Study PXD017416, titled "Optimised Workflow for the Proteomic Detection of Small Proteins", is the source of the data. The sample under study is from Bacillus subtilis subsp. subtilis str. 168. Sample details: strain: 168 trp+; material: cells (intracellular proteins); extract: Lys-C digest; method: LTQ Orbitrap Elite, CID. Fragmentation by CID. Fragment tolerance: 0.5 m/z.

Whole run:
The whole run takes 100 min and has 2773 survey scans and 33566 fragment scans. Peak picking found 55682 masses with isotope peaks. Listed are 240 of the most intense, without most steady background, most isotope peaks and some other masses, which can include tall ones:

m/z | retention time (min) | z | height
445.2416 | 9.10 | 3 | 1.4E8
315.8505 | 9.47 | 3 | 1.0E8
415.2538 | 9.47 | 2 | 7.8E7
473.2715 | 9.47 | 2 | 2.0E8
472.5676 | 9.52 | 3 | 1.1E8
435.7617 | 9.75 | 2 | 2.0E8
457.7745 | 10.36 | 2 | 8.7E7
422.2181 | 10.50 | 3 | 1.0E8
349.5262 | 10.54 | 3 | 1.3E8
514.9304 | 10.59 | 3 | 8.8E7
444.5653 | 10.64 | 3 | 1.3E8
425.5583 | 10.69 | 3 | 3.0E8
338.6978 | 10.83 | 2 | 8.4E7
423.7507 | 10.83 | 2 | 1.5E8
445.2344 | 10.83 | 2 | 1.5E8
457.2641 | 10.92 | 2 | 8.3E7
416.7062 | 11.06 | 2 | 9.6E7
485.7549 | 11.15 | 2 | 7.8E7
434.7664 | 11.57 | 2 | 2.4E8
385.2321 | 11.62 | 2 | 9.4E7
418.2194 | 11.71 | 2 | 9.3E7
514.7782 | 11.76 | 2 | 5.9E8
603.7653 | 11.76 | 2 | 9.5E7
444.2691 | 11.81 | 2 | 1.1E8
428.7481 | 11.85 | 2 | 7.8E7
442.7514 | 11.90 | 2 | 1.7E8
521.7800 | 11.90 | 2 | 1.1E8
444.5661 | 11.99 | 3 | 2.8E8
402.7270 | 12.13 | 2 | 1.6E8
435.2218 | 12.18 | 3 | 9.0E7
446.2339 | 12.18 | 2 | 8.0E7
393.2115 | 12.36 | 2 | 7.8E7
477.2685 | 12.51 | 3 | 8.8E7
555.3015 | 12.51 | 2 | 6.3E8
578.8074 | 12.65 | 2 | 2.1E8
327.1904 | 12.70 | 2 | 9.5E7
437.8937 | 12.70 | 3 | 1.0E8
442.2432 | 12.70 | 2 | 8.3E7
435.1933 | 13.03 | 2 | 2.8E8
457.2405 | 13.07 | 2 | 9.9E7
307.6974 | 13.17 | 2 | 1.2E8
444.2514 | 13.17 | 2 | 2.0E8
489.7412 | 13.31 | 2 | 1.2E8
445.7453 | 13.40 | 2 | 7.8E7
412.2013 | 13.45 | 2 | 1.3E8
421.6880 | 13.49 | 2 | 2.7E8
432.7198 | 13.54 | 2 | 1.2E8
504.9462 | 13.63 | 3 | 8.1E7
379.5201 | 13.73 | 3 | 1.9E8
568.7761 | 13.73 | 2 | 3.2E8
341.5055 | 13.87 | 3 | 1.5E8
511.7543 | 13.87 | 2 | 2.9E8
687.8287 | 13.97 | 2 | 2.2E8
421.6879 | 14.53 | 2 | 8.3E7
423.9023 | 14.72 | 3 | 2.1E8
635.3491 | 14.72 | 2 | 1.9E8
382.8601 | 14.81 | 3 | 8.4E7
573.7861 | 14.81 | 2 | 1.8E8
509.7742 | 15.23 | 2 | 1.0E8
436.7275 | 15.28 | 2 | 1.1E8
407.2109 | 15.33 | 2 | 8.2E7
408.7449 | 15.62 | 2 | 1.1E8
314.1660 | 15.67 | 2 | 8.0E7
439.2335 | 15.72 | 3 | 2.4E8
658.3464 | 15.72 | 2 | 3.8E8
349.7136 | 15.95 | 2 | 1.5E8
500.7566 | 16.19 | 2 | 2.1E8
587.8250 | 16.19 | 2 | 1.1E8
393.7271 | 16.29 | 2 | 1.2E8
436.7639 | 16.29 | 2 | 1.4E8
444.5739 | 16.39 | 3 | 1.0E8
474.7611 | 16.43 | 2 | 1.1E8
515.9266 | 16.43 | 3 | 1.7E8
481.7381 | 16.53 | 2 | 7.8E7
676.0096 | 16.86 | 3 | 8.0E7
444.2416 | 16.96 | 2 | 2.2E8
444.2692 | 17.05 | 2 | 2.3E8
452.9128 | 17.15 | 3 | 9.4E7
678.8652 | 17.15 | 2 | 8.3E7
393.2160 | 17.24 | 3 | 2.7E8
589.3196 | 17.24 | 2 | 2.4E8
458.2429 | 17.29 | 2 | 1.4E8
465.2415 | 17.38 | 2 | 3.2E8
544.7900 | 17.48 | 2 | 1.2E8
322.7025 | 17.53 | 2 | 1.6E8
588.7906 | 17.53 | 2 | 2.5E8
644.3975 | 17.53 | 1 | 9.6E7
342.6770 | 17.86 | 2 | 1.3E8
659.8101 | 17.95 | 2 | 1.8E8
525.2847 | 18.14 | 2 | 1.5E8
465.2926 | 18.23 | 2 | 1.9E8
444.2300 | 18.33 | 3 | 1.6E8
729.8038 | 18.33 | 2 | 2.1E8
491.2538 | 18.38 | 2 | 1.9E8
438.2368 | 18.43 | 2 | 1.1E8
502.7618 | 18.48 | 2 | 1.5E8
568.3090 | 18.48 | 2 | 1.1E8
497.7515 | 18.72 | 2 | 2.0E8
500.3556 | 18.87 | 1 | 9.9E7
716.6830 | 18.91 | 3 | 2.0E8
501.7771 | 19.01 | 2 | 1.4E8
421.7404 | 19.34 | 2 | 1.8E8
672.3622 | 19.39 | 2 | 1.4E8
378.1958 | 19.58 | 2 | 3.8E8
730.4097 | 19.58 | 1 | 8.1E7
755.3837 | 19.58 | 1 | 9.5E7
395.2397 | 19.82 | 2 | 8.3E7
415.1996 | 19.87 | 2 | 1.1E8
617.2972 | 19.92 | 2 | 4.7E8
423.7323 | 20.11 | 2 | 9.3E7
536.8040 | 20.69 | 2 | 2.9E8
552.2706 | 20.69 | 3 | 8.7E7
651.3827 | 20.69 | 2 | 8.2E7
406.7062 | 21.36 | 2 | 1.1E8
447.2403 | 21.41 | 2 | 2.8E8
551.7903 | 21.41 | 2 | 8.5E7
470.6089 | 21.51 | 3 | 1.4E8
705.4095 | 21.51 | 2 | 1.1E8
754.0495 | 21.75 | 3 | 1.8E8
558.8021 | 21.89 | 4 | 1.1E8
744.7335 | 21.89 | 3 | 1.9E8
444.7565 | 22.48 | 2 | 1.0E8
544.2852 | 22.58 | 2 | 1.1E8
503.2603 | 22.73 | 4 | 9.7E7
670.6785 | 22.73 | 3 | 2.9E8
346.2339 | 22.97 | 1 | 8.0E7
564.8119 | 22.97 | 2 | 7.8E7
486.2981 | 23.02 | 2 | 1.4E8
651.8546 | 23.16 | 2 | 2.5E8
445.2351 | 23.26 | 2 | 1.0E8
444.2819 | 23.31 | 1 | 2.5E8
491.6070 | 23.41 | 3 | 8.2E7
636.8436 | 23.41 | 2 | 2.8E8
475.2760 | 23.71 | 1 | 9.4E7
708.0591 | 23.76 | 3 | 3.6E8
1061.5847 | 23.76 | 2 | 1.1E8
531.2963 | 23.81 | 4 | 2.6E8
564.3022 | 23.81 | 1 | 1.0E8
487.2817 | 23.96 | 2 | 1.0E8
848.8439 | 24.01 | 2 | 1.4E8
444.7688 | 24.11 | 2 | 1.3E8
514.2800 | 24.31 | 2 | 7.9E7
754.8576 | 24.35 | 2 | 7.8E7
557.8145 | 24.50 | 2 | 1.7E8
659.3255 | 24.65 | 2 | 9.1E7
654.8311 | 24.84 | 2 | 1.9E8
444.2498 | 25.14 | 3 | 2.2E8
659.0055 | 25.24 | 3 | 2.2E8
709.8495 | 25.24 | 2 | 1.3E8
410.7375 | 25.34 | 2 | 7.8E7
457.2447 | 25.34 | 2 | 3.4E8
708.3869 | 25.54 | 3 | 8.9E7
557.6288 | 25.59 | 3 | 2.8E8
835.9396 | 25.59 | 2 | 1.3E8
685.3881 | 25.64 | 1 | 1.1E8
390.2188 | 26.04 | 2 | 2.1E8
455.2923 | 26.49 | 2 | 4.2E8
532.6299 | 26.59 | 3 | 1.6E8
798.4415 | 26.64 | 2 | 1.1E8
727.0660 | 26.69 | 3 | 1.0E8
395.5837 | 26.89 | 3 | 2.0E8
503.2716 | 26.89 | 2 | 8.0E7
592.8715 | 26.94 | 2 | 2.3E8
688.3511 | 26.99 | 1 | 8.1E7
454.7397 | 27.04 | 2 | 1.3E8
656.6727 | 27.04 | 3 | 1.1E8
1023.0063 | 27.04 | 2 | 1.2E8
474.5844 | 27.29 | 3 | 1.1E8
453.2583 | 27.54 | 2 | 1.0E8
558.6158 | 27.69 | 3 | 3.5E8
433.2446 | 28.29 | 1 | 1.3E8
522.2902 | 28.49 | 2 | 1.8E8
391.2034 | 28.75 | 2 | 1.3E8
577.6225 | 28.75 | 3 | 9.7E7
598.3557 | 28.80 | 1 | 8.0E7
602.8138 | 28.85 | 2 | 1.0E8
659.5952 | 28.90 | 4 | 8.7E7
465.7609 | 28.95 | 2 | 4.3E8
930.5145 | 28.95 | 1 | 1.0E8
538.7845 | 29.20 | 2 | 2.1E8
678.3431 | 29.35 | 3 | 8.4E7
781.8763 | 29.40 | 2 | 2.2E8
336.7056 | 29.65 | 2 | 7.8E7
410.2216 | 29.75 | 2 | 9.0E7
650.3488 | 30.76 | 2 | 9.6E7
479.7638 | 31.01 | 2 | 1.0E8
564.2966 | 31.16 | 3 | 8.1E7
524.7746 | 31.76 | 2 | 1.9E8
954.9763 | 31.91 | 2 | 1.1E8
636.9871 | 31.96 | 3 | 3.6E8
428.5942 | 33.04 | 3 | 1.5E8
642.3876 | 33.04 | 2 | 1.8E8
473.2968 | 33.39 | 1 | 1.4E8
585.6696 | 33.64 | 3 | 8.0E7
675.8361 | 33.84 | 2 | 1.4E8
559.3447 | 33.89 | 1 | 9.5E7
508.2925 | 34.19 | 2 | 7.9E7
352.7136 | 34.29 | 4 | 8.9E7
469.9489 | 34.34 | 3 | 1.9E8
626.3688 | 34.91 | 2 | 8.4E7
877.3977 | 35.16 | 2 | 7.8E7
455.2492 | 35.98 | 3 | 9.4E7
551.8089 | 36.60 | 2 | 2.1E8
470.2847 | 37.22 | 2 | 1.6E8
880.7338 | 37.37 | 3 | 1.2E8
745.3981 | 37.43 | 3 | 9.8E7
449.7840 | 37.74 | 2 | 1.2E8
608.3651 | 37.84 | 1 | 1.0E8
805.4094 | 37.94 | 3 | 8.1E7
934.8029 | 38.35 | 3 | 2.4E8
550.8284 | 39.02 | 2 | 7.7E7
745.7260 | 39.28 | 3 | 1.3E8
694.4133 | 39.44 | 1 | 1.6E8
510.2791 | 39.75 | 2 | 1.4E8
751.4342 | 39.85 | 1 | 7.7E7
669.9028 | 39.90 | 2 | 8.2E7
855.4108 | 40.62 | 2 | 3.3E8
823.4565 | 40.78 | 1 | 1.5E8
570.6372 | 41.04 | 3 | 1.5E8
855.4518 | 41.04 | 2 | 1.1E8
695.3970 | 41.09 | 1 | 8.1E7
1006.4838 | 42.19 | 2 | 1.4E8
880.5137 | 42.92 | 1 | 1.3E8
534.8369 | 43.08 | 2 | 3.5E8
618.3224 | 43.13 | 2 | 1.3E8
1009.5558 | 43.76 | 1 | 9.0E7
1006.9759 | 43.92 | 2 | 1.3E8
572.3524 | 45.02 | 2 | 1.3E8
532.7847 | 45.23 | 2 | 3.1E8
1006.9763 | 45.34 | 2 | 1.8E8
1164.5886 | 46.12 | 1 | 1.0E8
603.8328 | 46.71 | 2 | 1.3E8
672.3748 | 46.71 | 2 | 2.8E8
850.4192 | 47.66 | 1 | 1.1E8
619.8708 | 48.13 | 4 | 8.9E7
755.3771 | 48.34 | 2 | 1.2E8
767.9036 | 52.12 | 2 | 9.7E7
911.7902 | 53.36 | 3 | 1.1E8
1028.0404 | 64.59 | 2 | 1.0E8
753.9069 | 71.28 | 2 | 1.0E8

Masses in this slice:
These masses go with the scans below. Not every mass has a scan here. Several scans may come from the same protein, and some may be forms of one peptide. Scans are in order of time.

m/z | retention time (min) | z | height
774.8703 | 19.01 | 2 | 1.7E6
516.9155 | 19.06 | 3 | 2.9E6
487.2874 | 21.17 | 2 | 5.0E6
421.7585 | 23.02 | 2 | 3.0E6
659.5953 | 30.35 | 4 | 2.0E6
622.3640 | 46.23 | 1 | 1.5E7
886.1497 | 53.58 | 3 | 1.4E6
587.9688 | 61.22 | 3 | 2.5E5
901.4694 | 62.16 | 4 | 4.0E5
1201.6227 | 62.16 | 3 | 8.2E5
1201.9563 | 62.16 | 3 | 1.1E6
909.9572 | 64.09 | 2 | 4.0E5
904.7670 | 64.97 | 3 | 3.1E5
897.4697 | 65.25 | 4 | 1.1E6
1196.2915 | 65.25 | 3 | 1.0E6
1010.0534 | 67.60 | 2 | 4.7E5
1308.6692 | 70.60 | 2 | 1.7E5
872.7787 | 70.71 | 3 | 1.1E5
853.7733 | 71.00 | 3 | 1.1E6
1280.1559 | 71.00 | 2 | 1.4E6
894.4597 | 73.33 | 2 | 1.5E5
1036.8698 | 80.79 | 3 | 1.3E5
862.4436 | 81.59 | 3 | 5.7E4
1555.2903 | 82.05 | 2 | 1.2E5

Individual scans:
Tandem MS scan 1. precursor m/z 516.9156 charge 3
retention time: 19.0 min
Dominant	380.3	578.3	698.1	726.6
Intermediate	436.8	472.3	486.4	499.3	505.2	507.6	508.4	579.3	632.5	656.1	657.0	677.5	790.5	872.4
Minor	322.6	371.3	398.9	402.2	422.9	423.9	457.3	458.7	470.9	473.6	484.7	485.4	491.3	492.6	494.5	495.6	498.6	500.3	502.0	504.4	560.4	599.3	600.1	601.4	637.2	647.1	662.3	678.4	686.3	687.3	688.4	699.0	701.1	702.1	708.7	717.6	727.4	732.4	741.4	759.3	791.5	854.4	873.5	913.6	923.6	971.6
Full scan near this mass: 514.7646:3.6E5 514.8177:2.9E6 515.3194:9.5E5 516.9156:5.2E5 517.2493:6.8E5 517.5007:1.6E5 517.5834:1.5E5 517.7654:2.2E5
Ion assignments:
| m/z | ion |
|---|---|
| 491.3 | y4 |
| 578.3 | y5 |
| 677.5 | y6 |
| 790.5 | y7 |
| 632.5 | y11(2+) |
| 698.1 | y12(2+) |
| 726.6 | y13(2+) |
| 759.3 | b7 |
| 380.3 | b7(2+) |
| 872.4 | b8 |
| 436.8 | b8(2+) |
| 971.6 | b9 |
| 486.4 | b9(2+) |
| 854.4 | b8-H2O |
| 579.3 | y5 isotope |
| 678.4 | y6 isotope |
| 791.5 | y7 isotope |
| 873.5 | b8 isotope |
Peptide matches:
#1 PGMSRDDLVSTNEK | 99%
Protein: Malate dehydrogenase (mdh, P49814)

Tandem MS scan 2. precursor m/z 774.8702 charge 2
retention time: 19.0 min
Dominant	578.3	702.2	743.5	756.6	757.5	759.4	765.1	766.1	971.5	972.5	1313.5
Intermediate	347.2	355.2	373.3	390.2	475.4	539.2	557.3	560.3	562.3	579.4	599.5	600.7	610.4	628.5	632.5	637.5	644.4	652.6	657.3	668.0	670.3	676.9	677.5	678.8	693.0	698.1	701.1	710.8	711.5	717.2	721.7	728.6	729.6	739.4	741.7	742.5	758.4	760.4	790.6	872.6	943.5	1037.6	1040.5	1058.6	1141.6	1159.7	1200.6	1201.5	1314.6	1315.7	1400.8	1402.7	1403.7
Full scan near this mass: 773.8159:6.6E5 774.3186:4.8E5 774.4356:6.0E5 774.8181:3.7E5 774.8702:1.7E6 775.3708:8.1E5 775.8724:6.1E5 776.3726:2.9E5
The same neutral mass as scan 1, in a different charge state and at about the same time. Shared peaks include that scan's b7, b8, b9, y5, y6, y7, y11(2+) and y12(2+).
Ion assignments:
| m/z | ion |
|---|---|
| 390.2 | y3 |
| 578.3 | y5 |
| 677.5 | y6 |
| 790.6 | y7 |
| 632.5 | y11(2+) |
| 698.1 | y12(2+) |
| 644.4 | b6 |
| 759.4 | b7 |
| 872.6 | b8 |
| 971.5 | b9 |
| 1058.6 | b10 |
| 637.5 | b12(2+) |
| 1402.7 | b13 |
| 702.2 | b13(2+) |
| 560.3 | y5-H2O |
| 355.2 | b4-H2O |
| 1040.5 | b10-H2O |
| 1141.6 | b11-H2O |
| 943.5 | a9 |
| 373.3 | b4 or y3-NH3 |
| 1159.7 | b11 or y10-NH3 |
| 766.1 | p-H2O(2+) |
| 579.4 | y5 isotope |
| 760.4 | b7 isotope |
| 972.5 | b9 isotope |
| 1403.7 | b13 isotope |
Peptide matches:
#1 PGMSRDDLVSTNEK | 99%
Protein: Malate dehydrogenase (mdh, P49814)

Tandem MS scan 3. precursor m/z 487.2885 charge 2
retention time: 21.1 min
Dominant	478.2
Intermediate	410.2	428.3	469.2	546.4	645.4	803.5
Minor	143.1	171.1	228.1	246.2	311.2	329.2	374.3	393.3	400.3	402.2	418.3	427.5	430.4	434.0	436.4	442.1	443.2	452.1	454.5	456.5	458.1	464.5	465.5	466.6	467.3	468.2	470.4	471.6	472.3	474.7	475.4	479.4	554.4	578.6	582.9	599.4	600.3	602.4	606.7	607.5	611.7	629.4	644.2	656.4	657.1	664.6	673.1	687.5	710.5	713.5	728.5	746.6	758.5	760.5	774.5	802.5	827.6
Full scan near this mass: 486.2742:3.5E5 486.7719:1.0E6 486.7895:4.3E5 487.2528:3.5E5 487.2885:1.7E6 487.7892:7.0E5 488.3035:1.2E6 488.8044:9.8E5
Ion assignments:
| m/z | ion |
|---|---|
| 546.4 | y6 |
| 645.4 | y7 |
| 746.6 | y8 |
| 803.5 | y9 |
| 171.1 | b2 |
| 329.2 | b4 |
| 428.3 | b5 |
| 827.6 | b10 |
| 393.3 | y9-H2O(2+) |
| 410.2 | b5-H2O |
| 467.3 | b6-H2O |
| 400.3 | a5 |
| 478.2 | p-H2O(2+) |
Peptide matches:
#1 GLGTVGSGVVK | 99%
Protein: Homoserine dehydrogenase (hom, P19582)

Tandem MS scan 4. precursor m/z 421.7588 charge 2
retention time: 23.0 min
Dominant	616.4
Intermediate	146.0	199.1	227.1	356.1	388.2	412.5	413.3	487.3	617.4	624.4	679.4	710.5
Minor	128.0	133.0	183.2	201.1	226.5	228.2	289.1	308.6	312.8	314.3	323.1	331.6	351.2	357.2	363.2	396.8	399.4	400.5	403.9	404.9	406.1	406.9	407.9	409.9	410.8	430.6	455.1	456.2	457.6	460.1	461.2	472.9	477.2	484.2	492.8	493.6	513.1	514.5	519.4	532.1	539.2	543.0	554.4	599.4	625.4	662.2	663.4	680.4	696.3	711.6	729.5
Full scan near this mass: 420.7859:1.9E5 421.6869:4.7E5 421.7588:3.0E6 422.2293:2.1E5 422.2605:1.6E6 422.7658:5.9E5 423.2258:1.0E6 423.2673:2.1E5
Ion assignments:
| m/z | ion |
|---|---|
| 289.1 | y2 |
| 388.2 | y3 |
| 487.3 | y4 |
| 616.4 | y5 |
| 308.6 | y5(2+) |
| 729.5 | y6 |
| 227.1 | b2 |
| 455.1 | b4 |
| 554.4 | b5 |
| 710.5 | b6 |
| 199.1 | a2 |
| 412.5 | p-H2O(2+) |
| 456.2 | b4 isotope |
| 617.4 | y5 isotope |
| 711.6 | b6 isotope |
Peptide matches:
#1 LIEVVRN | 99%
Protein: S-adenosylmethionine synthase (metK, P54419)

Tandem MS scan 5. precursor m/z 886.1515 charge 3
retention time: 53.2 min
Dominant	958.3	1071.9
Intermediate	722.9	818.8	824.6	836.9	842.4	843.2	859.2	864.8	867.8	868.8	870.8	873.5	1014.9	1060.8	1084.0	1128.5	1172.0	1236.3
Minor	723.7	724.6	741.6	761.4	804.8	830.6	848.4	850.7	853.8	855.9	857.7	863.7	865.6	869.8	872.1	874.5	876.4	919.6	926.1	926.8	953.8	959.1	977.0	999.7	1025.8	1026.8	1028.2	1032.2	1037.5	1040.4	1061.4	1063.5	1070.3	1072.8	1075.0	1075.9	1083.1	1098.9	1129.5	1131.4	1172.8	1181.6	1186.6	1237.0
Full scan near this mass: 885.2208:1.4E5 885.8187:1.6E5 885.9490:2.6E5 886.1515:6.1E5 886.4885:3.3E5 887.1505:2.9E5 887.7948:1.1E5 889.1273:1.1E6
Ion assignments: nothing assigned
Peptide matches: no peptide assigned

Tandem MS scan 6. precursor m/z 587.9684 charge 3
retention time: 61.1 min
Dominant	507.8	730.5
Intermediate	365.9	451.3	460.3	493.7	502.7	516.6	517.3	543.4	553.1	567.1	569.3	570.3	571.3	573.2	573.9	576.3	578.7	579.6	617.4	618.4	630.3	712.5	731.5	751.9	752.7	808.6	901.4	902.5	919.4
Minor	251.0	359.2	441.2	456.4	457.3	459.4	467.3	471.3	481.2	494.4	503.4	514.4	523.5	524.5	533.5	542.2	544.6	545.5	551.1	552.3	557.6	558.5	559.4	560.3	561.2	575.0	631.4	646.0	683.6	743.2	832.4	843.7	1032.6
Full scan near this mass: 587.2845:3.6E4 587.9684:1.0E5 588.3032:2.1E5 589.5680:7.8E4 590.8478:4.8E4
Ion assignments:
| m/z | ion |
|---|---|
| 617.4 | y5 |
| 730.5 | y6 |
| 365.9 | y6(2+) |
| 843.7 | y7 |
| 523.5 | y9(2+) |
| 567.1 | y10(2+) |
| 630.3 | b5 |
| 832.4 | b7 |
| 919.4 | b8 |
| 460.3 | b8(2+) |
| 1032.6 | b9 |
| 573.2 | b10(2+) |
| 751.9 | b13(2+) |
| 808.6 | b14(2+) |
| 712.5 | y6-H2O |
| 451.3 | b8-H2O(2+) |
| 507.8 | b9-H2O(2+) |
| 618.4 | y5 isotope |
| 631.4 | b5 isotope |
| 731.5 | y6 isotope |
Peptide matches:
#1 IC[Carbamidomethyl]DQISDSILDEILK | 99%
Protein: S-adenosylmethionine synthase (metK, P54419)

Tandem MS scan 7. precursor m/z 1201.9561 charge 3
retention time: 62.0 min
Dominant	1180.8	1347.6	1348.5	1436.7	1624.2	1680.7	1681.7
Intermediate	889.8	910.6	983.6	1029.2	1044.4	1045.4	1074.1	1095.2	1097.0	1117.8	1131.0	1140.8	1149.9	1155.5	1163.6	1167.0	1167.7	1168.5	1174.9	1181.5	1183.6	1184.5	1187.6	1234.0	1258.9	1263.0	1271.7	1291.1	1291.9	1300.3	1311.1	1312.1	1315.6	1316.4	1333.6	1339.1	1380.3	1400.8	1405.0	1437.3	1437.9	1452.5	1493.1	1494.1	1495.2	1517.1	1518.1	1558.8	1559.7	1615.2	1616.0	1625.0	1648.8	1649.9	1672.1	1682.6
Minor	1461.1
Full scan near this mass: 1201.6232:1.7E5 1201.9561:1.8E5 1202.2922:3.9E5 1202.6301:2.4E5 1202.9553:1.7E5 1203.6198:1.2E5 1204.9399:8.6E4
Ion assignments: nothing assigned
Peptide matches: no confident match

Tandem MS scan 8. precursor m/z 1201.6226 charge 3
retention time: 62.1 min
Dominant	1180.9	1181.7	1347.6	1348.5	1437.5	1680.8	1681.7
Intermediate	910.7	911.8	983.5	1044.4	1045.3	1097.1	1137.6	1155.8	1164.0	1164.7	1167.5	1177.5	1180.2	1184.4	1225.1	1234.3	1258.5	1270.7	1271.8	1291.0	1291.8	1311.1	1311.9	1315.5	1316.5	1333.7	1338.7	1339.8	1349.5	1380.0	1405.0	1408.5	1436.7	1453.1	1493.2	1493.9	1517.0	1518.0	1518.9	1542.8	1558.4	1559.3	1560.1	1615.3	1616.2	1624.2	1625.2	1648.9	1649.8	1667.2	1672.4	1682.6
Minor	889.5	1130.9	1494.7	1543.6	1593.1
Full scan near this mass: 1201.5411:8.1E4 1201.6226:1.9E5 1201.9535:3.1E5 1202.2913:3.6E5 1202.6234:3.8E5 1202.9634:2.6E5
Ion assignments:
| m/z | ion |
|---|---|
| 910.7 | y8 |
| 1137.6 | y11 |
| 889.5 | y16(2+) |
| 1044.4 | y19(2+) |
| 1167.5 | y21(2+) |
| 1493.2 | y28(2+) |
| 983.5 | b10 |
| 1270.7 | b13 |
| 1291.0 | b25(2+) |
| 1347.6 | b26(2+) |
| 1517.0 | b29(2+) |
| 1680.8 | b32(2+) |
Peptide matches:
#1 DVTGFVLGGHGDDM[Oxidation]VPLVRYSYAGGIPLETLIPK | 90%
Protein: Malate dehydrogenase (mdh, P49814)

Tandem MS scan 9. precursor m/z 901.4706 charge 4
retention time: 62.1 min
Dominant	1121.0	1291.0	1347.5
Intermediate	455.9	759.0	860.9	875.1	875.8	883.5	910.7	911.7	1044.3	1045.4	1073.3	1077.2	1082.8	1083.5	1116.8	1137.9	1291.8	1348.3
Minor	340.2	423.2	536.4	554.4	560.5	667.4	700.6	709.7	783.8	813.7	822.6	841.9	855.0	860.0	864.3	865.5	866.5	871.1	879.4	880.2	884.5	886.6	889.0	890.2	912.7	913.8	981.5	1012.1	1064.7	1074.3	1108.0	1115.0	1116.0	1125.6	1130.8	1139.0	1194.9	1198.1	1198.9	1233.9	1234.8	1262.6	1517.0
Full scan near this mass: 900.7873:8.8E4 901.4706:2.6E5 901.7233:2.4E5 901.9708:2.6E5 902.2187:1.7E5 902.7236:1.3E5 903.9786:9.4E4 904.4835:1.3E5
Same neutral mass as scan 8, in a different charge state and at about the same time. Recurring here: scan 8's b25(2+), b26(2+), y8, y11 and y19(2+).
Ion assignments:
| m/z | ion |
|---|---|
| 813.7 | y7 |
| 910.7 | y8 |
| 455.9 | y8(2+) |
| 1137.9 | y11 |
| 1044.3 | y19(2+) |
| 759.0 | b15(2+) |
| 1073.3 | b20(2+) |
| 1116.8 | b21(2+) |
| 1198.1 | b22(2+) |
| 1291.0 | b25(2+) |
| 860.9 | b25(3+) |
| 1347.5 | b26(2+) |
| 1121.0 | b32(3+) |
| 340.2 | y3-NH3 |
| 554.4 | y5-NH3 |
| 911.7 | y8 isotope |
| 1139.0 | y11 isotope |
Peptide matches:
#1 DVTGFVLGGHGDDM[Oxidation]VPLVRYSYAGGIPLETLIPK | 98%
Protein: Malate dehydrogenase (mdh, P49814)

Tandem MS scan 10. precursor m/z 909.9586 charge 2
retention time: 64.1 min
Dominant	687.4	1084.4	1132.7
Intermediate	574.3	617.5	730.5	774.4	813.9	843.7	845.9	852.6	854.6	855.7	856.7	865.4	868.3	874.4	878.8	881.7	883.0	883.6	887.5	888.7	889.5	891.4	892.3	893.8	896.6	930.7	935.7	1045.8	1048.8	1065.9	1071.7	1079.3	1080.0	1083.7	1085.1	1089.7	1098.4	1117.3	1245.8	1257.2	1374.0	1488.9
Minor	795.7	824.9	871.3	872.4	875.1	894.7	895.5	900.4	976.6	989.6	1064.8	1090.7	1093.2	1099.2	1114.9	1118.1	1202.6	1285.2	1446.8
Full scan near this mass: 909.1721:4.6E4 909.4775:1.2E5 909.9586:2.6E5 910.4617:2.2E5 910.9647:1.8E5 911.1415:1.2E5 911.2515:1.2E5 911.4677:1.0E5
Against scan 6, this peptide measures about 57.02 Da heavier. The peaks in common include that scan's y5, y6 and y7. Shifted by that mass: that scan's b5 to 687.4, b7 to 889.5, b8 to 976.6, b9 to 1089.7.
Ion assignments:
| m/z | ion |
|---|---|
| 617.5 | y5 |
| 730.5 | y6 |
| 843.7 | y7 |
| 930.7 | y8 |
| 1045.8 | y9 |
| 1132.7 | y10 |
| 1245.8 | y11 |
| 1374.0 | y12 |
| 1488.9 | y13 |
| 824.9 | y14(2+) |
| 574.3 | b4 |
| 687.4 | b5 |
| 774.4 | b6 |
| 889.5 | b7 |
| 976.6 | b8 |
| 1089.7 | b9 |
| 1202.6 | b10 |
| 1446.8 | b12 |
| 871.3 | b7-H2O |
| 1071.7 | b9-H2O |
| 1090.7 | b9 isotope |
Peptide matches:
#1 [Carbamidomethyl]-IC[Carbamidomethyl]DQISDSILDEILK | 85%
#2 other | 15%
Protein: S-adenosylmethionine synthase (metK, P54419)

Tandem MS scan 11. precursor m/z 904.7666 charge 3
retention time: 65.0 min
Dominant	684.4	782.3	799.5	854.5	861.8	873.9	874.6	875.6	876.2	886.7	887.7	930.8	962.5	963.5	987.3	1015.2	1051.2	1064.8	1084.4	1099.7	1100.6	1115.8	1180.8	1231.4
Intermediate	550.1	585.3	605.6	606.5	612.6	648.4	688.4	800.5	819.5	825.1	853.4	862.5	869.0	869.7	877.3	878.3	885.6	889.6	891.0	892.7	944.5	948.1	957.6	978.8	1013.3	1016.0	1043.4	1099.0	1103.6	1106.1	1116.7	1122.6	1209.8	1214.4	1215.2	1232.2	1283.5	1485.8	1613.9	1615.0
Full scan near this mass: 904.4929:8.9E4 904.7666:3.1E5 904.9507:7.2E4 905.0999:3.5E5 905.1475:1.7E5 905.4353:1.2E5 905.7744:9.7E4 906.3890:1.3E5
Ion assignments:
| m/z | ion |
|---|---|
| 585.3 | y5 |
| 684.4 | y6 |
| 799.5 | y7 |
| 962.5 | y8 |
| 1099.7 | y9 |
| 873.9 | y14(2+) |
| 930.8 | y15(2+) |
| 987.3 | y16(2+) |
| 1051.2 | y17(2+) |
| 1115.8 | y18(2+) |
| 825.1 | y20(3+) |
| 853.4 | b7 |
| 1122.6 | b9 |
| 1209.8 | b10 |
| 605.6 | b10(2+) |
| 1485.8 | b12 |
| 1613.9 | b13 |
| 876.2 | b14(2+) |
| 957.6 | b15(2+) |
| 1015.2 | b16(2+) |
| 1064.8 | b17(2+) |
| 1283.5 | b21(2+) |
| 944.5 | y8-H2O |
| 1180.8 | b19-H2O(2+) |
| 800.5 | y7 isotope |
| 963.5 | y8 isotope |
| 1100.6 | y9 isotope |
| 1615.0 | b13 isotope |
Peptide matches:
#1 [Gln->pyro-Glu]-QEEIEQLIRSFEQHYDVSYTSK | 99%
Protein: Uncharacterized protein YvzF (yvzF, C0H3R3)

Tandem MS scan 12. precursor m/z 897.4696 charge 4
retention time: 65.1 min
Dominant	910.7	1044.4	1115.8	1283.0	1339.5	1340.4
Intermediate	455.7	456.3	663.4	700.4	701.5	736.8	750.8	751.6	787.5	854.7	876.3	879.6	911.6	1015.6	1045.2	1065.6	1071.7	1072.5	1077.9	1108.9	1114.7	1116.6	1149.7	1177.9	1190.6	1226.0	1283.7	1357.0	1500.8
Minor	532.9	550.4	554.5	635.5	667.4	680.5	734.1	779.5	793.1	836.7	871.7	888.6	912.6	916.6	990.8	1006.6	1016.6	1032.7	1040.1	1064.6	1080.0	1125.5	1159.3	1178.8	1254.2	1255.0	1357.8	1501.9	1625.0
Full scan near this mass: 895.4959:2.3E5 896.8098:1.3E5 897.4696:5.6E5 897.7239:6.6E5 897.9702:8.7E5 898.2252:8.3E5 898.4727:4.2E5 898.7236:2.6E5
Compared with scan 8, the neutral mass is about 16.00 Da lighter. Shared peaks include that scan's y8 and y19(2+). Shifted by that mass, divided by the ion's charge: scan 8's b25(2+) to 1283.0, b26(2+) to 1339.5, y21(2+) to 1159.3.
Ion assignments:
| m/z | ion |
|---|---|
| 700.4 | y6 |
| 910.7 | y8 |
| 1044.4 | y19(2+) |
| 1159.3 | y21(2+) |
| 701.5 | b14(2+) |
| 1500.8 | b15 |
| 750.8 | b15(2+) |
| 1108.9 | b21(2+) |
| 1226.0 | b23(2+) |
| 1254.2 | b24(2+) |
| 1283.0 | b25(2+) |
| 1339.5 | b26(2+) |
| 1077.9 | b31(3+) |
| 554.5 | y5-NH3 |
| 911.6 | y8 isotope |
| 1501.9 | b15 isotope |
Peptide matches:
#1 DVTGFVLGGHGDDMVPLVRYSYAGGIPLETLIPK | 90%
Protein: Malate dehydrogenase (mdh, P49814)

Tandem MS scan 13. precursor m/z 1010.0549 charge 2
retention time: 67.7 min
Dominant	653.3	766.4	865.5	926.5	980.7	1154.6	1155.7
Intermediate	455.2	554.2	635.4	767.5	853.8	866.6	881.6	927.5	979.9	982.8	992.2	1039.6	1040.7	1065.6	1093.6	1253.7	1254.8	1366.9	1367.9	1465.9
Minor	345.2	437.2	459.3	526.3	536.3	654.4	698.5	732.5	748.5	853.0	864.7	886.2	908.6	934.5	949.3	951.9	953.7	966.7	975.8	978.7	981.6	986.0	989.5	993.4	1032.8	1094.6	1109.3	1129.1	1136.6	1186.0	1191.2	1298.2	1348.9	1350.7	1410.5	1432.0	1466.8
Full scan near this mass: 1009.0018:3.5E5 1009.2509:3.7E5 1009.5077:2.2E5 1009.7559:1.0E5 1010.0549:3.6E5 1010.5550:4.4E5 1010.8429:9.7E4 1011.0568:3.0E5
Ion assignments:
| m/z | ion |
|---|---|
| 345.2 | y3 |
| 459.3 | y4 |
| 926.5 | y8 |
| 1039.6 | y9 |
| 1154.6 | y10 |
| 1253.7 | y11 |
| 1366.9 | y12 |
| 1465.9 | y13 |
| 455.2 | b4 |
| 554.2 | b5 |
| 653.3 | b6 |
| 766.4 | b7 |
| 865.5 | b8 |
| 980.7 | b9 |
| 1093.6 | b10 |
| 1136.6 | y10-H2O |
| 1348.9 | y12-H2O |
| 437.2 | b4-H2O |
| 536.3 | b5-H2O |
| 635.4 | b6-H2O |
| 748.5 | b7-H2O |
| 526.3 | a5 |
| 1065.6 | a10 |
| 654.4 | b6 isotope |
| 767.5 | b7 isotope |
| 866.6 | b8 isotope |
| 927.5 | y8 isotope |
| 981.6 | b9 isotope |
| 1040.7 | y9 isotope |
| 1094.6 | b10 isotope |
| 1155.7 | y10 isotope |
| 1254.8 | y11 isotope |
| 1367.9 | y12 isotope |
| 1466.8 | y13 isotope |
Peptide matches:
#1 [Delta:H(2)C(2)]-ELADVVLVDIPQLENPTK | 90%
Protein: Malate dehydrogenase (mdh, P49814)

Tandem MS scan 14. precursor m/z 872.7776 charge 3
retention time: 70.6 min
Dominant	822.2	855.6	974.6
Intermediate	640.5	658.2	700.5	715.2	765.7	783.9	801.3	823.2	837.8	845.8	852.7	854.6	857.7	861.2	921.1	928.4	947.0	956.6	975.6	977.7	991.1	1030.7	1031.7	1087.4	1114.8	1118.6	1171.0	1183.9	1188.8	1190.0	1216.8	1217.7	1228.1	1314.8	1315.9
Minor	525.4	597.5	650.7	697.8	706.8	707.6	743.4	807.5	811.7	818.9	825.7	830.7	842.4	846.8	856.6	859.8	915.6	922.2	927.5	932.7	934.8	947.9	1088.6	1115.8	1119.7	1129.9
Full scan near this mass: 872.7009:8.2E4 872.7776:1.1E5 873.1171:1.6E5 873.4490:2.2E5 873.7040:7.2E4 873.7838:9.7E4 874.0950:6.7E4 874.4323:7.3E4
Ion assignments: nothing assigned
Peptide matches: unidentified

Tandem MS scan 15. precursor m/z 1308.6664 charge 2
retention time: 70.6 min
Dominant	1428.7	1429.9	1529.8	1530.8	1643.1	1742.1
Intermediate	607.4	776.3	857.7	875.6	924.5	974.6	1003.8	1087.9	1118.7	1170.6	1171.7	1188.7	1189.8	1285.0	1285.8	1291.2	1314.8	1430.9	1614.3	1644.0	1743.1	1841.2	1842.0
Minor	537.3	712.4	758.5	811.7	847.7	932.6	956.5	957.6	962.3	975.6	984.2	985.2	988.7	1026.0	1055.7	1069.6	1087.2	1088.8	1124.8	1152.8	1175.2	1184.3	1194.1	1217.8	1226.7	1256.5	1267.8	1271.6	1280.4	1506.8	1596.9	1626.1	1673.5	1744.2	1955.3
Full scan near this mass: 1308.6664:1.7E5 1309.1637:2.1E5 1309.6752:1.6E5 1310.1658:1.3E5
Ion assignments:
| m/z | ion |
|---|---|
| 932.6 | y7 |
| 1003.8 | y8 |
| 1118.7 | y9 |
| 1217.8 | y10 |
| 1314.8 | y11 |
| 1428.7 | y12 |
| 1529.8 | y13 |
| 1643.1 | y14 |
| 1742.1 | y15 |
| 1841.2 | y16 |
| 776.3 | b7 |
| 875.6 | b8 |
| 974.6 | b9 |
| 1087.9 | b10 |
| 1188.7 | b11 |
| 1626.1 | y14-NH3 |
| 758.5 | b7-H2O |
| 857.7 | b8-H2O |
| 956.5 | b9-H2O |
| 1170.6 | b11-H2O |
| 1285.0 | b12-H2O |
| 1596.9 | b15-NH3 |
| 847.7 | a8 |
| 957.6 | b9-H2O isotope |
| 975.6 | b9 isotope |
| 1088.8 | b10 isotope |
| 1189.8 | b11 isotope |
| 1429.9 | y12 isotope |
| 1530.8 | y13 isotope |
| 1644.0 | y14 isotope |
| 1743.1 | y15 isotope |
| 1842.0 | y16 isotope |
Peptide matches:
#1 YSPDSIIVVLTNPVDAM[Carbamidomethyl]TYAVYK | 65%
#2 other | 35%
Protein: Malate dehydrogenase (mdh, P49814), if the peptide is right

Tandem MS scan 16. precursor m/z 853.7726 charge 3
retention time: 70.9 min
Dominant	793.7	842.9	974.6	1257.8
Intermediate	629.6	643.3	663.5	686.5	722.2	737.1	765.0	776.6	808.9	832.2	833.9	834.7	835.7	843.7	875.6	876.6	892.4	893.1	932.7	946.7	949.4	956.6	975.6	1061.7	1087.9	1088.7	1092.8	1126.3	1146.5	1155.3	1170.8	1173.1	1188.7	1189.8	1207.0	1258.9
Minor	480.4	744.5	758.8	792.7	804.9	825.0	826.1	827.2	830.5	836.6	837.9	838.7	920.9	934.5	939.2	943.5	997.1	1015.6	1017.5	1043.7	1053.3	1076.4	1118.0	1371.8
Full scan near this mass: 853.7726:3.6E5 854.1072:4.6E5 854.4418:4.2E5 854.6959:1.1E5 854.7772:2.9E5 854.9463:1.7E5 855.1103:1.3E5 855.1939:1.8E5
Ion assignments:
| m/z | ion |
|---|---|
| 480.4 | y4 |
| 744.5 | y6 |
| 946.7 | y8 |
| 1061.7 | y9 |
| 1257.8 | y11 |
| 629.6 | y11(2+) |
| 1371.8 | y12 |
| 686.5 | y12(2+) |
| 737.1 | y13(2+) |
| 793.7 | y14(2+) |
| 949.4 | y17(2+) |
| 1155.3 | y21(2+) |
| 663.5 | b6 |
| 776.6 | b7 |
| 974.6 | b9 |
| 1087.9 | b10 |
| 1188.7 | b11 |
| 1076.4 | b20(2+) |
| 1043.7 | y9-H2O |
| 1146.5 | y21-H2O(2+) |
| 956.6 | b9-H2O |
| 1170.8 | b11-H2O |
| 643.3 | b12-H2O(2+) or y5 |
| 842.9 | y15(2+) or b16(2+) |
| 875.6 | y7 or b8 |
| 975.6 | b9 isotope |
| 1189.8 | b11 isotope |
| 1258.9 | y11 isotope |
Peptide matches:
#1 YSPDSIIVVLTNPVDAMTYAVYK | 99%
Protein: Malate dehydrogenase (mdh, P49814)

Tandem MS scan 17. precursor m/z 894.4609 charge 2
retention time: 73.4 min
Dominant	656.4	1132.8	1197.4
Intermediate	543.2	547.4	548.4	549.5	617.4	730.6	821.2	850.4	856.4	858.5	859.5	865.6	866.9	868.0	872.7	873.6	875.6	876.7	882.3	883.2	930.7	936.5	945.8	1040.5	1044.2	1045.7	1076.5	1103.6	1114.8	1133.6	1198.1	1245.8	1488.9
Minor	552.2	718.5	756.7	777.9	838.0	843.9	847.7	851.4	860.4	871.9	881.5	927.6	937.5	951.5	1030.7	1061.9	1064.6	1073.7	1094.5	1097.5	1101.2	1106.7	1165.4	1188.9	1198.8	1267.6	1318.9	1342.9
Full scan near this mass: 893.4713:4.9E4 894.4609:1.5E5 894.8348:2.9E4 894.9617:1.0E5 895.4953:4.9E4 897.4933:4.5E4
Relative to scan 6, the neutral mass is about 26.02 Da heavier. The peaks in common include that scan's y5 and y6. Shifted by that mass: that scan's b5 to 656.4, b7 to 858.5.
Ion assignments:
| m/z | ion |
|---|---|
| 617.4 | y5 |
| 730.6 | y6 |
| 930.7 | y8 |
| 1045.7 | y9 |
| 1132.8 | y10 |
| 1245.8 | y11 |
| 1488.9 | y13 |
| 543.2 | b4 |
| 656.4 | b5 |
| 858.5 | b7 |
| 927.6 | b8-H2O |
| 1040.5 | b9-H2O |
| 1030.7 | a9 |
Peptide matches:
#1 [Delta:H(2)C(2)]-IC[Carbamidomethyl]DQISDSILDEILK | 85%
#2 other | 15%
Protein: S-adenosylmethionine synthase (metK, P54419)

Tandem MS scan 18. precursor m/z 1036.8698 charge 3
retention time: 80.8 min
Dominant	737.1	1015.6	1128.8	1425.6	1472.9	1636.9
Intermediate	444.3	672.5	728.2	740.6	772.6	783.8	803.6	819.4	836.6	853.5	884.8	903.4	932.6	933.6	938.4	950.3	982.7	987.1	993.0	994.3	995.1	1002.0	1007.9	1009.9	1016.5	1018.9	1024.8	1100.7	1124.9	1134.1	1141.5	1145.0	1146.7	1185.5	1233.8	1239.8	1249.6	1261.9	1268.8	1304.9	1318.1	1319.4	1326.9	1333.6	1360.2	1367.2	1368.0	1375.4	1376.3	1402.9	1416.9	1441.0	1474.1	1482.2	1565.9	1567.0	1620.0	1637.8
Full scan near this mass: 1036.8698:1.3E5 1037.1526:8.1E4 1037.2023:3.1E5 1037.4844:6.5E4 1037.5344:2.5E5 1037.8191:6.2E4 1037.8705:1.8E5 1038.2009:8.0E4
Ion assignments:
| m/z | ion |
|---|---|
| 444.3 | y4 |
| 672.5 | y6 |
| 803.6 | y7 |
| 932.6 | y8 |
| 1146.7 | y10 |
| 1233.8 | y11 |
| 1304.9 | y12 |
| 1472.9 | y14 |
| 737.1 | y14(2+) |
| 772.6 | y15(2+) |
| 1128.8 | y22(2+) |
| 1185.5 | y23(2+) |
| 740.6 | b8 |
| 853.5 | b9 |
| 1024.8 | b11 |
| 1239.8 | b14 |
| 1402.9 | b15 |
| 1565.9 | b16 |
| 783.8 | b16(2+) |
| 1636.9 | b17 |
| 903.4 | b19(2+) |
| 938.4 | b20(2+) |
| 1268.8 | b26(2+) |
| 1333.6 | b27(2+) |
| 1425.6 | b29(2+) |
| 1482.2 | b30(2+) |
| 1015.6 | y9-H2O |
| 836.6 | b9-NH3 |
| 933.6 | y8 isotope |
| 1016.5 | y9-H2O isotope |
| 1474.1 | y14 isotope |
| 1567.0 | b16 isotope |
| 1637.8 | b17 isotope |
Peptide matches:
#1 GGGEIVNLLGNGSAYYAPAASLTEMVEAILK | 99%
Protein: Malate dehydrogenase (mdh, P49814)

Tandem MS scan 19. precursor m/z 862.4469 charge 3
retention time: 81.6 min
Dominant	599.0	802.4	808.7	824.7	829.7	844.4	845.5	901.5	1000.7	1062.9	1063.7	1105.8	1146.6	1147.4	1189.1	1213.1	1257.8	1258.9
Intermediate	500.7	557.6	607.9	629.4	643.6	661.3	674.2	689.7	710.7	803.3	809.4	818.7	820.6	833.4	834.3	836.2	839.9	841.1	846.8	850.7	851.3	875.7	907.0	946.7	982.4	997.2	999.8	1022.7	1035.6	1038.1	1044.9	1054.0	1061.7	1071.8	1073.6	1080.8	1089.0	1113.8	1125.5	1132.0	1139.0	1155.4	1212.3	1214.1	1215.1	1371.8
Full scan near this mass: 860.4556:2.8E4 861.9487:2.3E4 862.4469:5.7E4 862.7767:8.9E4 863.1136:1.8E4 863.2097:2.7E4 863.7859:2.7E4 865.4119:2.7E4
Against scan 16, the neutral mass is about 26.02 Da heavier. Shared peaks include that scan's y8, y9, y11, y11(2+), y12 and y21(2+). Shifted by that mass: that scan's b7 to 802.4, b9 to 1000.7, b10 to 1113.8.
Ion assignments:
| m/z | ion |
|---|---|
| 643.6 | y5 |
| 875.7 | y7 |
| 946.7 | y8 |
| 1061.7 | y9 |
| 1257.8 | y11 |
| 629.4 | y11(2+) |
| 1371.8 | y12 |
| 1155.4 | y21(2+) |
| 802.4 | b7 |
| 901.5 | b8 |
| 1000.7 | b9 |
| 1113.8 | b10 |
| 607.9 | b11(2+) |
| 820.6 | b15(2+) |
| 1054.0 | b19(2+) |
| 1139.0 | b21(2+) |
| 599.0 | b11-H2O(2+) |
| 803.3 | b7 isotope |
| 1258.9 | y11 isotope |
Peptide matches:
#1 [Delta:H(2)C(2)]-YSPDSIIVVLTNPVDAMTYAVYK | 80%
#2 other | 20%
Protein: Malate dehydrogenase (mdh, P49814), if the peptide is right

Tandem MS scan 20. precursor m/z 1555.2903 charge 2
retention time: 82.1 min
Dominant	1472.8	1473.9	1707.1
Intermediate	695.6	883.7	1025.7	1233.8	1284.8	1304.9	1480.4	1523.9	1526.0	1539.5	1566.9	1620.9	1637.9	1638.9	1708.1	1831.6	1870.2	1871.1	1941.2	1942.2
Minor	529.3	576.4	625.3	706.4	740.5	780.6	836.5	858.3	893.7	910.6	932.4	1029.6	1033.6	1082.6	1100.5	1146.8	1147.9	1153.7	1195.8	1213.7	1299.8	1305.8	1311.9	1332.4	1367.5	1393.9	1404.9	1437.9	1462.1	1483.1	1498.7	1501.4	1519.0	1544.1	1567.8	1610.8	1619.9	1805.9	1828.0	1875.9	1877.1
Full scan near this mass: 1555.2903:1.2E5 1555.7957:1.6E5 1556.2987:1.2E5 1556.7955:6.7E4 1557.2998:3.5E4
Compared with scan 18, the neutral mass is about 0.98 Da heavier. Shared peaks include that scan's b8, y10, y11, y12 and y14.
Ion assignments:
| m/z | ion |
|---|---|
| 1033.6 | y9 |
| 1146.8 | y10 |
| 1233.8 | y11 |
| 1304.9 | y12 |
| 1472.8 | y14 |
| 1544.1 | y15 |
| 1707.1 | y16 |
| 1870.2 | y17 |
| 1941.2 | y18 |
| 740.5 | b8 |
| 910.6 | b10 |
| 1025.7 | b11 |
| 1082.6 | b12 |
| 1566.9 | b16 |
| 1637.9 | b17 |
| 1805.9 | b19 |
| 1877.1 | b20 |
| 1526.0 | y15-H2O |
| 836.5 | b9-NH3 |
| 893.7 | b10-NH3 |
| 1619.9 | b17-H2O |
| 1620.9 | b17-NH3 |
| 1147.9 | y10 isotope |
| 1305.8 | y12 isotope |
| 1473.9 | y14 isotope |
| 1567.8 | b16 isotope |
| 1638.9 | b17 isotope |
| 1708.1 | y16 isotope |
| 1871.1 | y17 isotope |
| 1942.2 | y18 isotope |
Peptide matches:
#1 GGGEIVNLLGN[Deamidated]GSAYYAPAASLTEMVEAILK | 95%
Protein: Malate dehydrogenase (mdh, P49814)

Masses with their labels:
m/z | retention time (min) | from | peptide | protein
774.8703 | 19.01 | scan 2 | PGMSRDDLVSTNEK | mdh
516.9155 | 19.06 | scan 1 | PGMSRDDLVSTNEK | mdh
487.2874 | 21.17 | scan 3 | GLGTVGSGVVK | hom
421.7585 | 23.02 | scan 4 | LIEVVRN | metK
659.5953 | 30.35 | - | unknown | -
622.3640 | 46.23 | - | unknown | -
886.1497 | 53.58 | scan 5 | unknown | -
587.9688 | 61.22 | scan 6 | IC[Carbamidomethyl]DQISDSILDEILK | metK
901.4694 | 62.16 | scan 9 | DVTGFVLGGHGDDM[Oxidation]VPLVRYSYAGGIPLETLIPK | mdh
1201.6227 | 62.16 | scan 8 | DVTGFVLGGHGDDM[Oxidation]VPLVRYSYAGGIPLETLIPK | mdh
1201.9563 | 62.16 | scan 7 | unknown | -
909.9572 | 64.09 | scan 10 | [Carbamidomethyl]-IC[Carbamidomethyl]DQISDSILDEILK | metK
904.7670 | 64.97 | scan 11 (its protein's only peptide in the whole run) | [Gln->pyro-Glu]-QEEIEQLIRSFEQHYDVSYTSK | yvzF (rests on one peptide)
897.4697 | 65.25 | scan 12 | DVTGFVLGGHGDDMVPLVRYSYAGGIPLETLIPK | mdh
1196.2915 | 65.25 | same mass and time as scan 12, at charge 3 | DVTGFVLGGHGDDMVPLVRYSYAGGIPLETLIPK | mdh
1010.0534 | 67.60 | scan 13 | [Delta:H(2)C(2)]-ELADVVLVDIPQLENPTK | mdh
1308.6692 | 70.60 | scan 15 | YSPDSIIVVLTNPVDAM[Carbamidomethyl]TYAVYK (uncertain) | mdh, if the peptide is right
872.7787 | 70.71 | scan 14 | unknown | -
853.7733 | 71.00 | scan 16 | YSPDSIIVVLTNPVDAMTYAVYK | mdh
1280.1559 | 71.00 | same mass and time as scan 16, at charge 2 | YSPDSIIVVLTNPVDAMTYAVYK | mdh
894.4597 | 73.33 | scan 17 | [Delta:H(2)C(2)]-IC[Carbamidomethyl]DQISDSILDEILK | metK
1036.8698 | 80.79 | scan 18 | GGGEIVNLLGNGSAYYAPAASLTEMVEAILK | mdh
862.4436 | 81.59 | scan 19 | [Delta:H(2)C(2)]-YSPDSIIVVLTNPVDAMTYAVYK (uncertain) | mdh, if the peptide is right
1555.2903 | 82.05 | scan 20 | GGGEIVNLLGN[Deamidated]GSAYYAPAASLTEMVEAILK | mdh

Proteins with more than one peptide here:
- Scans 1, 2, 8, 9, 12, 13, 16, 18 and 20: 5 peptides of Malate dehydrogenase (mdh, P49814). These scans cover residues 28-45, 89-102, 114-136, 171-204 and 217-247 of its 312 residues. Scans 15 and 19 may belong here too.
- Scans 4, 6, 10 and 17: 2 peptides of S-adenosylmethionine synthase (metK, P54419). These scans cover residues 21-35 and 340-346 of its 400 residues.